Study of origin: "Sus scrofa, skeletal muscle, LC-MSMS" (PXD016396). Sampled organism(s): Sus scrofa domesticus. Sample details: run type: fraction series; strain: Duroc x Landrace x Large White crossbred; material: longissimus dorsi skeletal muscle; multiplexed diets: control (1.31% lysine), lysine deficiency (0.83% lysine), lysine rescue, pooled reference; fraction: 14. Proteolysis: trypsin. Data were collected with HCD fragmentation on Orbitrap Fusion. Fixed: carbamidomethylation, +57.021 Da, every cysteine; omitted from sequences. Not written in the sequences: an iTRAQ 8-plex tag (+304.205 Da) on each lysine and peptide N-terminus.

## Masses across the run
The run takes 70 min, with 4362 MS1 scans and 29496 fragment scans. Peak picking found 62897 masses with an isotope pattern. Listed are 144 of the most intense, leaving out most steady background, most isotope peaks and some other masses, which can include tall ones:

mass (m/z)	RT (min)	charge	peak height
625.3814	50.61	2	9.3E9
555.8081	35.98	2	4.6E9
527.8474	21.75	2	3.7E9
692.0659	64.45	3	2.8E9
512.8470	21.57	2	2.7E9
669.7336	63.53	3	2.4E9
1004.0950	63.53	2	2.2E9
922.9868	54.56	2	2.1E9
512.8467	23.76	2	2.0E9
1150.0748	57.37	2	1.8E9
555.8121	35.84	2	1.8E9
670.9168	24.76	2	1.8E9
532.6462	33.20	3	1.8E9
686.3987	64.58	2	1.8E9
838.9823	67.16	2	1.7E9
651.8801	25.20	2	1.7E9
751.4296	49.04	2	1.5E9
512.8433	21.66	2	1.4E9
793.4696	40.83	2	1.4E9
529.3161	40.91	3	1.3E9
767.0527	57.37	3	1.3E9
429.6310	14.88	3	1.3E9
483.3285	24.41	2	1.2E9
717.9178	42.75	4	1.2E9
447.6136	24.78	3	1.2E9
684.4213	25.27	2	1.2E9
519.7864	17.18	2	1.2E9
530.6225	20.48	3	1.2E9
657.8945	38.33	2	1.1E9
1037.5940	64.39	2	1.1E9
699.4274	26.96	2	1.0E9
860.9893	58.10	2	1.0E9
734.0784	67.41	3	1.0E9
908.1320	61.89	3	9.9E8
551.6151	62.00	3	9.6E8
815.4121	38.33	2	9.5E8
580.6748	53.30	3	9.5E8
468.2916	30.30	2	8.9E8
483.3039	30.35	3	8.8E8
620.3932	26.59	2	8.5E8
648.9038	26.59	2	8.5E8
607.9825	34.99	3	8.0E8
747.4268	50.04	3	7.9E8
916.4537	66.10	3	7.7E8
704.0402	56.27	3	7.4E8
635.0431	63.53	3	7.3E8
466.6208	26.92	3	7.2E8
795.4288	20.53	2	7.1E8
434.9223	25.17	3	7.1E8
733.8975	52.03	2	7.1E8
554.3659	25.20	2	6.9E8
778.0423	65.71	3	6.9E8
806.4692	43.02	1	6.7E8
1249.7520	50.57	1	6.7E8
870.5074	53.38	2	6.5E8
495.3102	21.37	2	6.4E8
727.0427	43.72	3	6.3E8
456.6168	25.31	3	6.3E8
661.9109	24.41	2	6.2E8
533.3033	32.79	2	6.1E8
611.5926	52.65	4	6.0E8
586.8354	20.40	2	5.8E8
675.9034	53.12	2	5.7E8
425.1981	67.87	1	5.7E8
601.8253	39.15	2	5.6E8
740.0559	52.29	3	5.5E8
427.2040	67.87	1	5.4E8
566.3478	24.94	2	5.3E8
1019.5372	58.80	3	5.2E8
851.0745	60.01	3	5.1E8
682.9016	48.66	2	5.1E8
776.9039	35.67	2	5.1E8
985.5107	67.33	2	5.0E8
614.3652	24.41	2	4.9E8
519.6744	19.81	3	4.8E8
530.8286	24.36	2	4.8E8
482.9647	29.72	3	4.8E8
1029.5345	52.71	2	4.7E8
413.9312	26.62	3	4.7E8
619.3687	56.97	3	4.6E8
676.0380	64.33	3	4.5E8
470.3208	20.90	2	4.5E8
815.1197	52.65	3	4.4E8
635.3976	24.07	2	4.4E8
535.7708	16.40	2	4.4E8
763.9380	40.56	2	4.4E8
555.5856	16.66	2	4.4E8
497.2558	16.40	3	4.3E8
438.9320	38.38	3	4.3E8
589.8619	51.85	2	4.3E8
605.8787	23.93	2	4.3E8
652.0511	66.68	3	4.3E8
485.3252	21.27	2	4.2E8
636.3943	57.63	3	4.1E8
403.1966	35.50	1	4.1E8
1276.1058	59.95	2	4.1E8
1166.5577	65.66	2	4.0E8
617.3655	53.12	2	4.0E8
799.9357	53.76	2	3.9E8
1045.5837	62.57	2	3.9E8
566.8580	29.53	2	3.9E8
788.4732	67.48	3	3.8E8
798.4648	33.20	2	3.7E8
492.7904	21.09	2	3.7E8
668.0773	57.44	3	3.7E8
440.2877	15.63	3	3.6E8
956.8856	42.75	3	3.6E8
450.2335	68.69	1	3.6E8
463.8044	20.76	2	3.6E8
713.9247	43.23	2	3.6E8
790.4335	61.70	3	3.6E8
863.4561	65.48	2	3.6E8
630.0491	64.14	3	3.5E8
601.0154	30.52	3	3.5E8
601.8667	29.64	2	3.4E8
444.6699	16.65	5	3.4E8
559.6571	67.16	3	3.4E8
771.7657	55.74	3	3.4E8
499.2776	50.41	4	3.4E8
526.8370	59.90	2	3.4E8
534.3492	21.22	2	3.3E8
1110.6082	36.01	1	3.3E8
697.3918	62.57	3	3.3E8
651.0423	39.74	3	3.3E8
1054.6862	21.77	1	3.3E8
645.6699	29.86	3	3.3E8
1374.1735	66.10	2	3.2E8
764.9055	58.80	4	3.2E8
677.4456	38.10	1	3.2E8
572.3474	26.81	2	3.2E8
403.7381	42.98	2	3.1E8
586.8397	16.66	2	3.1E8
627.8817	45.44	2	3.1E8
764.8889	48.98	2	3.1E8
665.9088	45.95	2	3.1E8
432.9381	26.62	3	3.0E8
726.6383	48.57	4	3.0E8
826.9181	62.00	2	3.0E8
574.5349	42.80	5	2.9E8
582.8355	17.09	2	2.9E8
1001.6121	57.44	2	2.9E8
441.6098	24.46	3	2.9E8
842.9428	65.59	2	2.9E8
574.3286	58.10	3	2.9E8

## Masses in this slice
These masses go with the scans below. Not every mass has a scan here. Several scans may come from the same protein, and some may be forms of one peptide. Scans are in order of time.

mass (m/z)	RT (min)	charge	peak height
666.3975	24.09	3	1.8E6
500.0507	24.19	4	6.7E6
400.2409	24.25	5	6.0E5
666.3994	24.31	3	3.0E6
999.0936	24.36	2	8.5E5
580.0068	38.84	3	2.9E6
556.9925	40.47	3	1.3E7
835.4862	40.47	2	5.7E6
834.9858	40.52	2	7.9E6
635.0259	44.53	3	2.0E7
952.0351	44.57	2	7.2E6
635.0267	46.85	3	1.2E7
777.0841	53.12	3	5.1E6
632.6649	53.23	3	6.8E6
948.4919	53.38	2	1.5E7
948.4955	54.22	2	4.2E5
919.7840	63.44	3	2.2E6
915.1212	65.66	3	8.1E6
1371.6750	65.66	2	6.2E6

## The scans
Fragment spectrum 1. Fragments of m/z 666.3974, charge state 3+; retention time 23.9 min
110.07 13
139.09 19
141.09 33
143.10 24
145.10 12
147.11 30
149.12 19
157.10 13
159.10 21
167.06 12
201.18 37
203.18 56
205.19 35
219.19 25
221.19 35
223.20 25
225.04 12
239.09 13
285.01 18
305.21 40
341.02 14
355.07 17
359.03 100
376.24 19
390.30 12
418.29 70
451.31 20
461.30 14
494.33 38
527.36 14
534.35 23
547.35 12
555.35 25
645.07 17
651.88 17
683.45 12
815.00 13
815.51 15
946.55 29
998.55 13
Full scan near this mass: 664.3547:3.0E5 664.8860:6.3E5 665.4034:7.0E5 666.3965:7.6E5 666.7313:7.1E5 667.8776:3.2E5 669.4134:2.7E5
What each peak is:
- 451.31: y1
- 418.29: b1
- 555.35: b2
- 494.33: b3²⁺
- 946.55: y6-CH4SO
- 534.35: b4-NH3²⁺
- 390.30: a1
- 527.36: a2
- 645.07: precursor-CH4SO³⁺
- 110.07: Imm-H
Suggested sequence: LHKPVTDM[Oxidation]K, fairly high, 95%

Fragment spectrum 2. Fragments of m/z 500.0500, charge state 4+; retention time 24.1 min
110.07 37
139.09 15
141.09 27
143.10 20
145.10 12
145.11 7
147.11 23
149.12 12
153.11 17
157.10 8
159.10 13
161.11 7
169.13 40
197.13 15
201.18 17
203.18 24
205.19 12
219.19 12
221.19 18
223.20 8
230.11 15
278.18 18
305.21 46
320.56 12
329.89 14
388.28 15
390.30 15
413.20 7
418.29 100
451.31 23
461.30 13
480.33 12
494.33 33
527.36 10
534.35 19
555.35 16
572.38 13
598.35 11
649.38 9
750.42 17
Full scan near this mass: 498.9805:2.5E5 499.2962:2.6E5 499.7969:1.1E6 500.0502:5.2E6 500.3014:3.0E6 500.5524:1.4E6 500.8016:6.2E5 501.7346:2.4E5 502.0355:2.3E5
The same neutral mass as scan 1, at another charge and at about the same time. Recurring here: scan 1's b1, b2, b3²⁺ and y1.
What each peak is:
- 451.31: y1
- 598.35: y2
- 418.29: b1
- 555.35: b2
- 278.18: b2²⁺
- 494.33: b3²⁺
- 329.89: b3³⁺
- 534.35: y2-CH4SO
- 649.38: y3-CH4SO
- 750.42: y4-CH4SO
- 390.30: a1
- 527.36: a2
- 413.20: int. PVTD
- 110.07: Imm-H
- 305.21: intact tag
Suggested sequence: LHKPVTDM[Oxidation]K, fairly high, 95%

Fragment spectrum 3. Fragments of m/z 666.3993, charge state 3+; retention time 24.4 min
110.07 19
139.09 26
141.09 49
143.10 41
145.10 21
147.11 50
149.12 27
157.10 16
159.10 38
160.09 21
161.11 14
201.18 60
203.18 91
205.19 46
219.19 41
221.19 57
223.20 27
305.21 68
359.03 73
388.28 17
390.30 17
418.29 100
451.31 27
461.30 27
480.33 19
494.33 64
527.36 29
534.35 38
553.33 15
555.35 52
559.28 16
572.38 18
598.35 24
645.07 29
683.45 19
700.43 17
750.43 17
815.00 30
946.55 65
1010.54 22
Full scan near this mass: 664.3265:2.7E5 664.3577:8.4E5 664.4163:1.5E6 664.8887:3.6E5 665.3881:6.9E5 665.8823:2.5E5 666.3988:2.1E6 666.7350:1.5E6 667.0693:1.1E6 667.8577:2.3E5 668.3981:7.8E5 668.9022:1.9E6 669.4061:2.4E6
Same neutral mass as scan 2, at another charge and at about the same time. Recurring here: scan 2's b1, b2, b3²⁺, y1 and y2.
What each peak is:
- 451.31: y1
- 598.35: y2
- 1010.54: y6
- 418.29: b1
- 555.35: b2
- 494.33: b3²⁺
- 700.43: b7²⁺
- 534.35: y2-CH4SO
- 946.55: y6-CH4SO
- 390.30: a1
- 527.36: a2
- 645.07: precursor-CH4SO³⁺
- 110.07: Imm-H
- 305.21: intact tag
Suggested sequence: LHKPVTDM[Oxidation]K, high, 99%

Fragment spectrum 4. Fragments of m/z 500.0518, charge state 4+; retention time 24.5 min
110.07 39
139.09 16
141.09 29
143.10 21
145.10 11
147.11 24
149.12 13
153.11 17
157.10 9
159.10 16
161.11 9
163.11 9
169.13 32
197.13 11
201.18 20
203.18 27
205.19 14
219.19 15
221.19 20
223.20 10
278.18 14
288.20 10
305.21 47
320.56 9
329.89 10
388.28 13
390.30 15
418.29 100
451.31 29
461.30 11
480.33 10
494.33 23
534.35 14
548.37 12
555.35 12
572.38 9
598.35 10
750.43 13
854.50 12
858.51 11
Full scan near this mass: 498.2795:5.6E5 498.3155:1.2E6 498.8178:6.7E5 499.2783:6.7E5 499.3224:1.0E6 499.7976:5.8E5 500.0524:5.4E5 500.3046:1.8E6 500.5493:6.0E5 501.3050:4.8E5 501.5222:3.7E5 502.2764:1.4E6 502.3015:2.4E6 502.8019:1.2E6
Same neutral mass as scan 3, in a different charge state and at about the same time. Shared peaks include scan 3's b1, b2, b3²⁺, y1 and y2.
What each peak is:
- 451.31: y1
- 598.35: y2
- 418.29: b1
- 555.35: b2
- 278.18: b2²⁺
- 494.33: b3²⁺
- 329.89: b3³⁺
- 534.35: y2-CH4SO
- 750.43: y4-CH4SO
- 390.30: a1
- 110.07: Imm-H
- 305.21: intact tag
Suggested sequence: LHKPVTDM[Oxidation]K, fairly high, 95%

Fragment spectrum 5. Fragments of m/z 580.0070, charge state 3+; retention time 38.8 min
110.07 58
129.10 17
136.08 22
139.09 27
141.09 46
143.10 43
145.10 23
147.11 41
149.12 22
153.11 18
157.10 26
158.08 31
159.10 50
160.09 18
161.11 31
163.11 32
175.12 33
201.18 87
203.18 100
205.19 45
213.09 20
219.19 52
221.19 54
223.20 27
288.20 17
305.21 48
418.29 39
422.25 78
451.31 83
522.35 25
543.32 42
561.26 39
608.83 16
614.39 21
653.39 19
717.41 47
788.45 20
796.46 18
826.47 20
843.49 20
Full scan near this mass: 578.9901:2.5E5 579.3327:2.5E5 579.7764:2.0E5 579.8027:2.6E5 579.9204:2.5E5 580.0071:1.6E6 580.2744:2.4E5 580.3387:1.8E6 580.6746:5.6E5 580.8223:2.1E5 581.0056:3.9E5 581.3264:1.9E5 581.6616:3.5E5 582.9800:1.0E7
What each peak is:
- 451.31: y1
- 522.35: y2
- 653.39: y3
- 418.29: b1
- 843.49: b5
- 422.25: b5²⁺
- 543.32: b7²⁺
- 608.83: b8²⁺
- 614.39: b3-NH3
- 826.47: b5-NH3
Suggested sequence: LGRPDIEMAK, high, 99%

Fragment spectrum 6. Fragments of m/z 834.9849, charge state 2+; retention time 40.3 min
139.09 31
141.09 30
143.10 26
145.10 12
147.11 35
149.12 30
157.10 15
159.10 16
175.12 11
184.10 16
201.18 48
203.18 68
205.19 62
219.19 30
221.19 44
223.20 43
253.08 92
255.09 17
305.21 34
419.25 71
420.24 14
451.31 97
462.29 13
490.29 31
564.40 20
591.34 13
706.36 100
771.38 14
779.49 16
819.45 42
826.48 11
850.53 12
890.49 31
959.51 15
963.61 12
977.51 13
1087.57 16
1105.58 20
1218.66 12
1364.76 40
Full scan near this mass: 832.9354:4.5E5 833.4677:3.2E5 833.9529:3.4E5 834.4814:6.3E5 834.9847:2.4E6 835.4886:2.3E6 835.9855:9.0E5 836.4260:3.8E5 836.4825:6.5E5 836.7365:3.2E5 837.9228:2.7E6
What each peak is:
- 451.31: y1
- 564.40: y2
- 779.49: y4
- 850.53: y5
- 963.61: y6
- 419.25: b1
- 490.29: b2
- 591.34: b3
- 706.36: b4
- 819.45: b5
- 890.49: b6
- 977.51: b7
- 1105.58: b8
- 1218.66: b9
- 959.51: b7-H2O
- 1087.57: b8-H2O
- 462.29: a2
- 826.48: precursor-NH3²⁺
Suggested sequence: NATDIASQIK, high, 99%

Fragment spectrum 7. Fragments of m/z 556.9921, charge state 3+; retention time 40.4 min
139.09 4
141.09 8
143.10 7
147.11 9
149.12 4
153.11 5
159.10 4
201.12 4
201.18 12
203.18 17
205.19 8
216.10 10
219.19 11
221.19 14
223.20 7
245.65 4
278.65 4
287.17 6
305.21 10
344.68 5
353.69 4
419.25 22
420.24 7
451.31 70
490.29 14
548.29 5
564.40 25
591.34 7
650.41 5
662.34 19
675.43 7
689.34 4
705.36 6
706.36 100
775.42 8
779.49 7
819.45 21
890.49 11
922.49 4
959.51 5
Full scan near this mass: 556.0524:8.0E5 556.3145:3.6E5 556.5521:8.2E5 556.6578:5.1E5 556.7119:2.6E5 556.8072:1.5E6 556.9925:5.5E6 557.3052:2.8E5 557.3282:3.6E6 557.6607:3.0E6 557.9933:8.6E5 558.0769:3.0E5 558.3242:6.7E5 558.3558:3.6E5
Same neutral mass as scan 6, at another charge and at about the same time. Recurring here: that scan's b2, b3, b4, b5, b6, y1, y2 and y4.
What each peak is:
- 451.31: y1
- 564.40: y2
- 779.49: y4
- 419.25: b1
- 490.29: b2
- 591.34: b3
- 706.36: b4
- 819.45: b5
- 890.49: b6
- 675.43: y3-NH3
- 689.34: b4-NH3
- 959.51: b7-H2O
- 216.10: int. SQ
Suggested sequence: NATDIASQIK, high, 99%
Probably co-isolated: DQNIFVAQK (3+, m/z 557.65): b2 548.29, y3 650.41, b3 662.34, b4 775.42, b5 922.49

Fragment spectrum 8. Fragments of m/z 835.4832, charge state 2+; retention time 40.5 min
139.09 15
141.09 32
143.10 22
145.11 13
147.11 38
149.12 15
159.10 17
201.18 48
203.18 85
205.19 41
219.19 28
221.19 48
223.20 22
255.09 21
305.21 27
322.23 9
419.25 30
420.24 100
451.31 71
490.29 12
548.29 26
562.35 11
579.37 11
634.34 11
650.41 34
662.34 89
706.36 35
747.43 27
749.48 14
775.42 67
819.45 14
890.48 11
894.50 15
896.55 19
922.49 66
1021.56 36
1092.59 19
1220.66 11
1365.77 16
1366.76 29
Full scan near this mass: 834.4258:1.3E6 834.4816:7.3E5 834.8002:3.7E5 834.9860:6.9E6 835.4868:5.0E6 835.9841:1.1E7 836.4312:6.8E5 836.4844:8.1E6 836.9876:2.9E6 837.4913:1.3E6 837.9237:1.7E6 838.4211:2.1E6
What each peak is:
- 451.31: y1
- 419.25: b1
- 490.29: b2
- 706.36: b4
- 819.45: b5
- 890.48: b6
- 305.21: intact tag
Suggested sequence: NATDIASQIK selected as M+1, medium, 70% / NATDIASQ[Deamidated]IK, very low, 10% / something unlisted, very low, 20%
A deamidated peptide is hard to tell from a heavier isotope of the unmodified one.

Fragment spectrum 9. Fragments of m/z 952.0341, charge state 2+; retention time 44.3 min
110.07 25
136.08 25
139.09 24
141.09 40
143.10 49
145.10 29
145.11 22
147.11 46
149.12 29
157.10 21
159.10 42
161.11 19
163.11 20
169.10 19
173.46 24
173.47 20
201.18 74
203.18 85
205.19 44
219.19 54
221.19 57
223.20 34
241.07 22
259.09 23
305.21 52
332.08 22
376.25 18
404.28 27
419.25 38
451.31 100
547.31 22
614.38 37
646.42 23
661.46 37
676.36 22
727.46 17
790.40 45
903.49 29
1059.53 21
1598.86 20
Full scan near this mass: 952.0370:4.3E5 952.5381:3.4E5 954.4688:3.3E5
What each peak is:
- 451.31: y1
- 614.38: y2
- 727.46: y3
- 419.25: b1
- 547.31: b2
- 676.36: b3
- 790.40: b4
- 903.49: b5
- 1059.53: b7-H2O
- 136.08: Imm-Y
Suggested sequence: NQENISSVLYK, very low, 35% / NQENLSSVLYK, very low, 30% / NQENISSVIYK, very low, 30%
The sequence fits with Ile and with Leu.

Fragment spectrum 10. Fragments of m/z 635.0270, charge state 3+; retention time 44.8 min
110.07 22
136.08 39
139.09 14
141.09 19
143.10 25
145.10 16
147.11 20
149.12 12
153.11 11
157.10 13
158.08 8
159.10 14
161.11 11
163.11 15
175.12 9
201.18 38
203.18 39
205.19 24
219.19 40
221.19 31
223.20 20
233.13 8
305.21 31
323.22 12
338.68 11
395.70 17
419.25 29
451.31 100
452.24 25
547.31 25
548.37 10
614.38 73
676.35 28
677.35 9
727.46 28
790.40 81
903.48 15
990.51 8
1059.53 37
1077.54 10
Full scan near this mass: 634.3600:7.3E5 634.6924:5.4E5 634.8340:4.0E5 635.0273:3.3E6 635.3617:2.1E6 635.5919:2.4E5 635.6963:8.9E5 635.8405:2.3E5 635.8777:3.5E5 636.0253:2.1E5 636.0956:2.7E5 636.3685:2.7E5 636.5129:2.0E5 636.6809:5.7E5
What each peak is:
- 451.31: y1
- 614.38: y2
- 727.46: y3
- 419.25: b1
- 547.31: b2
- 676.35: b3
- 790.40: b4
- 903.48: b5
- 990.51: b6
- 1077.54: b7
- 1059.53: b7-H2O
- 136.08: Imm-Y
Suggested sequence: NQENISSVLYK, very low, 35% / NQENLSSVLYK, very low, 30% / NQENISSVIYK, very low, 30%
The sequence fits with Ile and with Leu.

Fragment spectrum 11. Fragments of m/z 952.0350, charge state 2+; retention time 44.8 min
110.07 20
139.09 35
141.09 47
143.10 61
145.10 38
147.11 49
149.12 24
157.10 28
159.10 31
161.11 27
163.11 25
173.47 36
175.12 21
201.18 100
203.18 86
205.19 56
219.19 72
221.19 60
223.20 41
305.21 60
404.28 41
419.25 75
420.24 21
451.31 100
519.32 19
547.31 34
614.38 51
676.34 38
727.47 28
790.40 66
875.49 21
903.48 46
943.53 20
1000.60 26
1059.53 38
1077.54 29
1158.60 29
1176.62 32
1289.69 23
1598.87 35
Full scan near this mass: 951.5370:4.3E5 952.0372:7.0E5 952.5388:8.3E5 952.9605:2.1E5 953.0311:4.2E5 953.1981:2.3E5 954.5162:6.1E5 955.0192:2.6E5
What each peak is:
- 451.31: y1
- 614.38: y2
- 727.47: y3
- 1000.60: y6
- 419.25: b1
- 547.31: b2
- 676.34: b3
- 790.40: b4
- 903.48: b5
- 1077.54: b7
- 1176.62: b8
- 1289.69: b9
- 1059.53: b7-H2O
- 1158.60: b8-H2O
- 519.32: a2
- 875.49: a5
- 943.53: precursor-NH3²⁺
- 305.21: intact tag
Suggested sequence: NQENISSVLYK, very low, 35% / NQENLSSVLYK, very low, 30% / NQENISSVIYK, very low, 30%
The sequence fits with Ile and with Leu.

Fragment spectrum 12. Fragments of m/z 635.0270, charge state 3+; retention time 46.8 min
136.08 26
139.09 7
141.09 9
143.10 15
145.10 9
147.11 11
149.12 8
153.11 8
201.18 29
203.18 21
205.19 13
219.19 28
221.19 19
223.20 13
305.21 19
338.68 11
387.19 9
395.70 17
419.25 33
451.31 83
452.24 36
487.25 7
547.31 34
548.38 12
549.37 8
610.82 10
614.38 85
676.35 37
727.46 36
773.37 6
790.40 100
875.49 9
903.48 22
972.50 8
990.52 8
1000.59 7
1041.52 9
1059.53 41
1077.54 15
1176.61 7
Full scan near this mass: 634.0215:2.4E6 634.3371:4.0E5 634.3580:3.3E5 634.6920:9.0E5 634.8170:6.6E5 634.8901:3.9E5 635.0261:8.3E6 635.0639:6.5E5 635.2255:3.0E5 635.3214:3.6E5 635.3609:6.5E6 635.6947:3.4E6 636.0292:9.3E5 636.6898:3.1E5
What each peak is:
- 451.31: y1
- 614.38: y2
- 727.46: y3
- 1000.59: y6
- 419.25: b1
- 547.31: b2
- 676.35: b3
- 790.40: b4
- 903.48: b5
- 990.52: b6
- 1077.54: b7
- 1176.61: b8
- 773.37: b4-NH3
- 972.50: b6-H2O
- 1059.53: b7-H2O
- 875.49: a5
- 136.08: Imm-Y
Suggested sequence: NQENISSVLYK, very low, 35% / NQENLSSVLYK, very low, 30% / NQENISSVIYK, very low, 30%
The sequence fits with Ile and with Leu.

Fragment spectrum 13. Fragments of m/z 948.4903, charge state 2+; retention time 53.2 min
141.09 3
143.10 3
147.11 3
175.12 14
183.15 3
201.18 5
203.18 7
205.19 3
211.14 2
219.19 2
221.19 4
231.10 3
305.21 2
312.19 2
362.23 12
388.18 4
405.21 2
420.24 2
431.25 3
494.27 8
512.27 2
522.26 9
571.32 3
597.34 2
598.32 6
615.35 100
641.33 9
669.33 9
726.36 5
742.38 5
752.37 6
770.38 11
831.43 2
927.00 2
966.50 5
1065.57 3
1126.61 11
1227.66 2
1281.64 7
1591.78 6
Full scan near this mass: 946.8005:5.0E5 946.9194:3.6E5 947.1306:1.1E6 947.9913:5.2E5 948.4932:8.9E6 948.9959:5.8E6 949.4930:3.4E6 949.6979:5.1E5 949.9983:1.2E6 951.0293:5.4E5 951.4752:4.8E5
What each peak is:
- 175.12: y1
- 405.21: y3
- 615.35: y5
- 831.43: y7
- 1126.61: y10
- 1227.66: y11
- 362.23: b1
- 522.26: b2
- 669.33: b3
- 770.38: b4
- 966.50: b6
- 1065.57: b7
- 1281.64: b9
- 388.18: y3-NH3
- 597.34: y5-H2O
- 598.32: y5-NH3
- 752.37: b4-H2O
- 494.27: a2
- 641.33: a3
- 742.38: a4
- 183.15: int. PI-CO
- 211.14: int. PI
- 231.10: int. TE
- 312.19: int. PIT
- 512.27: int. PVVTD
Suggested sequence: GCFTPVVTDPITER, high, 99%

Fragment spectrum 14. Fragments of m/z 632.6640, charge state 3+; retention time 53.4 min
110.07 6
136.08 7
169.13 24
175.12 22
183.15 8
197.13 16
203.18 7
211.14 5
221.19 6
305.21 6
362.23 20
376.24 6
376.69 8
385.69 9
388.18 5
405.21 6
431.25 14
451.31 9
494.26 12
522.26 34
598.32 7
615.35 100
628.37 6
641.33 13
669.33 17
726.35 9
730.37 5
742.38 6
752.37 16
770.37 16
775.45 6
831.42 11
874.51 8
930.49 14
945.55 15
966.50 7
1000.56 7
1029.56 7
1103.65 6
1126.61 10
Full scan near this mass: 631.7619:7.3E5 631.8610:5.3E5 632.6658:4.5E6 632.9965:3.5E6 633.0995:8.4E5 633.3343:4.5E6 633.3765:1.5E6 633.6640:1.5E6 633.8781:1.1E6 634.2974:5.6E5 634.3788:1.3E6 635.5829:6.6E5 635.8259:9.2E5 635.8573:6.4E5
Same neutral mass as scan 13, in a different charge state and at about the same time. Recurring here: that scan's b3, b4, b6, y1, y3, y5, y7 and y10.
What each peak is:
- 175.12: y1
- 405.21: y3
- 615.35: y5
- 730.37: y6
- 831.42: y7
- 930.49: y8
- 1029.56: y9
- 1126.61: y10
- 362.23: b1
- 522.26: b2
- 669.33: b3
- 770.37: b4
- 966.50: b6
- 388.18: y3-NH3
- 598.32: y5-NH3
- 752.37: b4-H2O
- 494.26: a2
- 641.33: a3
- 169.13: int. PV-CO
- 183.15: int. PI-CO
- 197.13: int. PV
- 211.14: int. PI
Suggested sequence: GCFTPVVTDPITER, high, 99%

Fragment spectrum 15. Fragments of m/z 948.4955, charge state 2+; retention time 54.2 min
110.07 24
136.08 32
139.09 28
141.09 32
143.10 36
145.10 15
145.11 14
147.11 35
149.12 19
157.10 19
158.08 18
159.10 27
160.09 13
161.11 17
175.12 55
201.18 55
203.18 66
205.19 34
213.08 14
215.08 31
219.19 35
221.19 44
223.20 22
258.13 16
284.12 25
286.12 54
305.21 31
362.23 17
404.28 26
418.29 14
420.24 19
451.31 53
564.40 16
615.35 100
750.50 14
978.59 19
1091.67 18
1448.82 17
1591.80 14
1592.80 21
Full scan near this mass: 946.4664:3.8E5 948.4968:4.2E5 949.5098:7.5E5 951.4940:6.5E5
The same neutral mass as scan 14, at another charge. Shared peaks include scan 14's b1, y1 and y5.
What each peak is:
- 175.12: y1
- 615.35: y5
- 362.23: b1
Suggested sequence: GCFTPVVTDPITER, low, 60% / something unlisted, low, 40%

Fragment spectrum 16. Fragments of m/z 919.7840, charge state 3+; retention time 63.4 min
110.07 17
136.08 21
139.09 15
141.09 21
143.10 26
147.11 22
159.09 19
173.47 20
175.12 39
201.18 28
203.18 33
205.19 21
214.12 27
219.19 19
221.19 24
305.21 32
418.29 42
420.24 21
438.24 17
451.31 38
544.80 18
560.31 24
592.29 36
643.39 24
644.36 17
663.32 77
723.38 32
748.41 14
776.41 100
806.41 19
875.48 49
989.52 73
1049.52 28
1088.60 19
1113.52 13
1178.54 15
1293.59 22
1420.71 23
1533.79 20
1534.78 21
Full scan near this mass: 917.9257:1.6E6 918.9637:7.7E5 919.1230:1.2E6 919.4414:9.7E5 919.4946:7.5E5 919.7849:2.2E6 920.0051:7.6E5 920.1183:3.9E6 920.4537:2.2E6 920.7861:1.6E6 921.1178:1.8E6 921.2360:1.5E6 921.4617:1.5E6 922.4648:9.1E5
What each peak is:
- 175.12: y1
- 560.31: y5
- 723.38: y6
- 1113.52: y9
- 420.24: b1
- 592.29: b3
- 663.32: b4
- 776.41: b5
- 875.48: b6
- 989.52: b7
- 1088.60: b8
- 806.41: y7-CH4SO
- 1293.59: y11-CH4SO
- 748.41: a5
- 214.12: int. VN
- 136.08: Imm-Y
- 159.09: Imm-W
Suggested sequence: DGDAIVNVQAIDEGWM[Oxidation]YGTVQR, high, 98%

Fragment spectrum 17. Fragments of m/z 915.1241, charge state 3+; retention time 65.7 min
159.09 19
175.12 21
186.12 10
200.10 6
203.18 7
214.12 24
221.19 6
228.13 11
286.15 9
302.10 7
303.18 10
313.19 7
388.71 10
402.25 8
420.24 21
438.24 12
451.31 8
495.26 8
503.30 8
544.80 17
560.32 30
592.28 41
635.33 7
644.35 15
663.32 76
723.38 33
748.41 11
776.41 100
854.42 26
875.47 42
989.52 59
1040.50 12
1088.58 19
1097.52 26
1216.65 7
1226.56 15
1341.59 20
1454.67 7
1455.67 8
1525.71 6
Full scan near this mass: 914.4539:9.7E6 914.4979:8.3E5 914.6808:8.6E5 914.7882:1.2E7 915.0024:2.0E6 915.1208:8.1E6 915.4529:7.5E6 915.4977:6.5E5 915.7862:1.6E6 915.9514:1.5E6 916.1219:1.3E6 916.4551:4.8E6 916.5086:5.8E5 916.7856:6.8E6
What each peak is:
- 175.12: y1
- 303.18: y2
- 402.25: y3
- 503.30: y4
- 560.32: y5
- 723.38: y6
- 854.42: y7
- 1040.50: y8
- 1097.52: y9
- 1226.56: y10
- 1341.59: y11
- 1454.67: y12
- 1525.71: y13
- 420.24: b1
- 592.28: b3
- 663.32: b4
- 776.41: b5
- 875.47: b6
- 989.52: b7
- 1088.58: b8
- 1216.65: b9
- 286.15: y2-NH3
- 635.33: a4
- 748.41: a5
- 186.12: int. VN-CO
- 200.10: int. QA
- 214.12: int. VN
- 228.13: int. VQ
- 302.10: int. DEG
- 313.19: int. VNV
- 159.09: Imm-W
- 1455.67: y12+i
Suggested sequence: DGDAIVNVQAIDEGWMYGTVQR selected as M+2, high, 99%

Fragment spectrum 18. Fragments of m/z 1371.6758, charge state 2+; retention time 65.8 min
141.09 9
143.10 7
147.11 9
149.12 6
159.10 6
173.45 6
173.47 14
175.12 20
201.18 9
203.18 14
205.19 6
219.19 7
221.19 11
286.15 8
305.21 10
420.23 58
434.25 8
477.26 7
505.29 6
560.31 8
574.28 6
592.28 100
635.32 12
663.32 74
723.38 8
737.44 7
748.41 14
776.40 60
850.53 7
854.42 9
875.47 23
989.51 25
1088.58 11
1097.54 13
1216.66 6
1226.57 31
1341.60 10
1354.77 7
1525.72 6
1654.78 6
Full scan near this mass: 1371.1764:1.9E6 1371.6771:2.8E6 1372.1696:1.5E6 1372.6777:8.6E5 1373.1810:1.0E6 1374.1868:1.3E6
What each peak is:
- 175.12: y1
- 560.31: y5
- 723.38: y6
- 854.42: y7
- 1097.54: y9
- 1226.57: y10
- 1341.60: y11
- 1525.72: y13
- 420.23: b1
- 477.26: b2
- 592.28: b3
- 663.32: b4
- 776.40: b5
- 875.47: b6
- 989.51: b7
- 1088.58: b8
- 1216.66: b9
- 286.15: y2-NH3
- 574.28: b3-H2O
- 635.32: a4
- 748.41: a5
Suggested sequence: DGDAIVNVQAIDEGWMYGTVQR selected as M+1, high, 99%

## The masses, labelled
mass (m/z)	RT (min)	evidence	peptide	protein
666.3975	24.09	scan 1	LHKPVTDM[Oxidation]K	SH3 domain-containing protein (A0A8D1MNM1)
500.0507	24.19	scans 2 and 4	LHKPVTDM[Oxidation]K	SH3 domain-containing protein (A0A8D1MNM1)
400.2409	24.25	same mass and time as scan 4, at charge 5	LHKPVTDM[Oxidation]K	SH3 domain-containing protein (A0A8D1MNM1)
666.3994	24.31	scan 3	LHKPVTDM[Oxidation]K	SH3 domain-containing protein (A0A8D1MNM1)
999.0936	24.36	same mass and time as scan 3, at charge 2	LHKPVTDM[Oxidation]K	SH3 domain-containing protein (A0A8D1MNM1)
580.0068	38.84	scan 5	LGRPDIEMAK	SH3 domain-containing protein (A0A8D1MNM1)
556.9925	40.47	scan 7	NATDIASQIK	SH3 domain-containing protein (A0A8D1MNM1)
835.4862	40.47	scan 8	NATDIASQIK selected as M+1 (uncertain)	SH3 domain-containing protein (A0A8D1MNM1), if the peptide is right
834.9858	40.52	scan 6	NATDIASQIK	SH3 domain-containing protein (A0A8D1MNM1)
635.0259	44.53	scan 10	NQENISSVLYK (I or L uncertain)	SH3 domain-containing protein (A0A8D1MNM1)
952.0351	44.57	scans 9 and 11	NQENISSVLYK (I or L uncertain)	SH3 domain-containing protein (A0A8D1MNM1)
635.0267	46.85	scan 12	NQENISSVLYK (I or L uncertain)	SH3 domain-containing protein (A0A8D1MNM1)
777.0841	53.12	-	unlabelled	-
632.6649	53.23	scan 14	GCFTPVVTDPITER	SH3 domain-containing protein (A0A8D1MNM1)
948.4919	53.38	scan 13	GCFTPVVTDPITER	SH3 domain-containing protein (A0A8D1MNM1)
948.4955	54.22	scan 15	GCFTPVVTDPITER (uncertain)	SH3 domain-containing protein (A0A8D1MNM1), if the peptide is right
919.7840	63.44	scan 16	DGDAIVNVQAIDEGWM[Oxidation]YGTVQR	SH3 domain-containing protein (A0A8D1MNM1)
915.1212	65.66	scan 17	DGDAIVNVQAIDEGWMYGTVQR selected as M+2	SH3 domain-containing protein (A0A8D1MNM1)
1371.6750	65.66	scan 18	DGDAIVNVQAIDEGWMYGTVQR selected as M+1	SH3 domain-containing protein (A0A8D1MNM1)

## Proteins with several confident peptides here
- Scans 1, 2, 3, 4, 5, 6, 7, 9, 10, 11, 12, 13, 14, 16, 17 and 18: 6 peptides of SH3 domain-containing protein (A0A8D1MNM1). These scans cover residues 5772-5781, 5836-5844, 6036-6045, 6328-6338, 6444-6457 and 6630-6651 of its 6666 residues. Scans 8 and 15 may belong here too.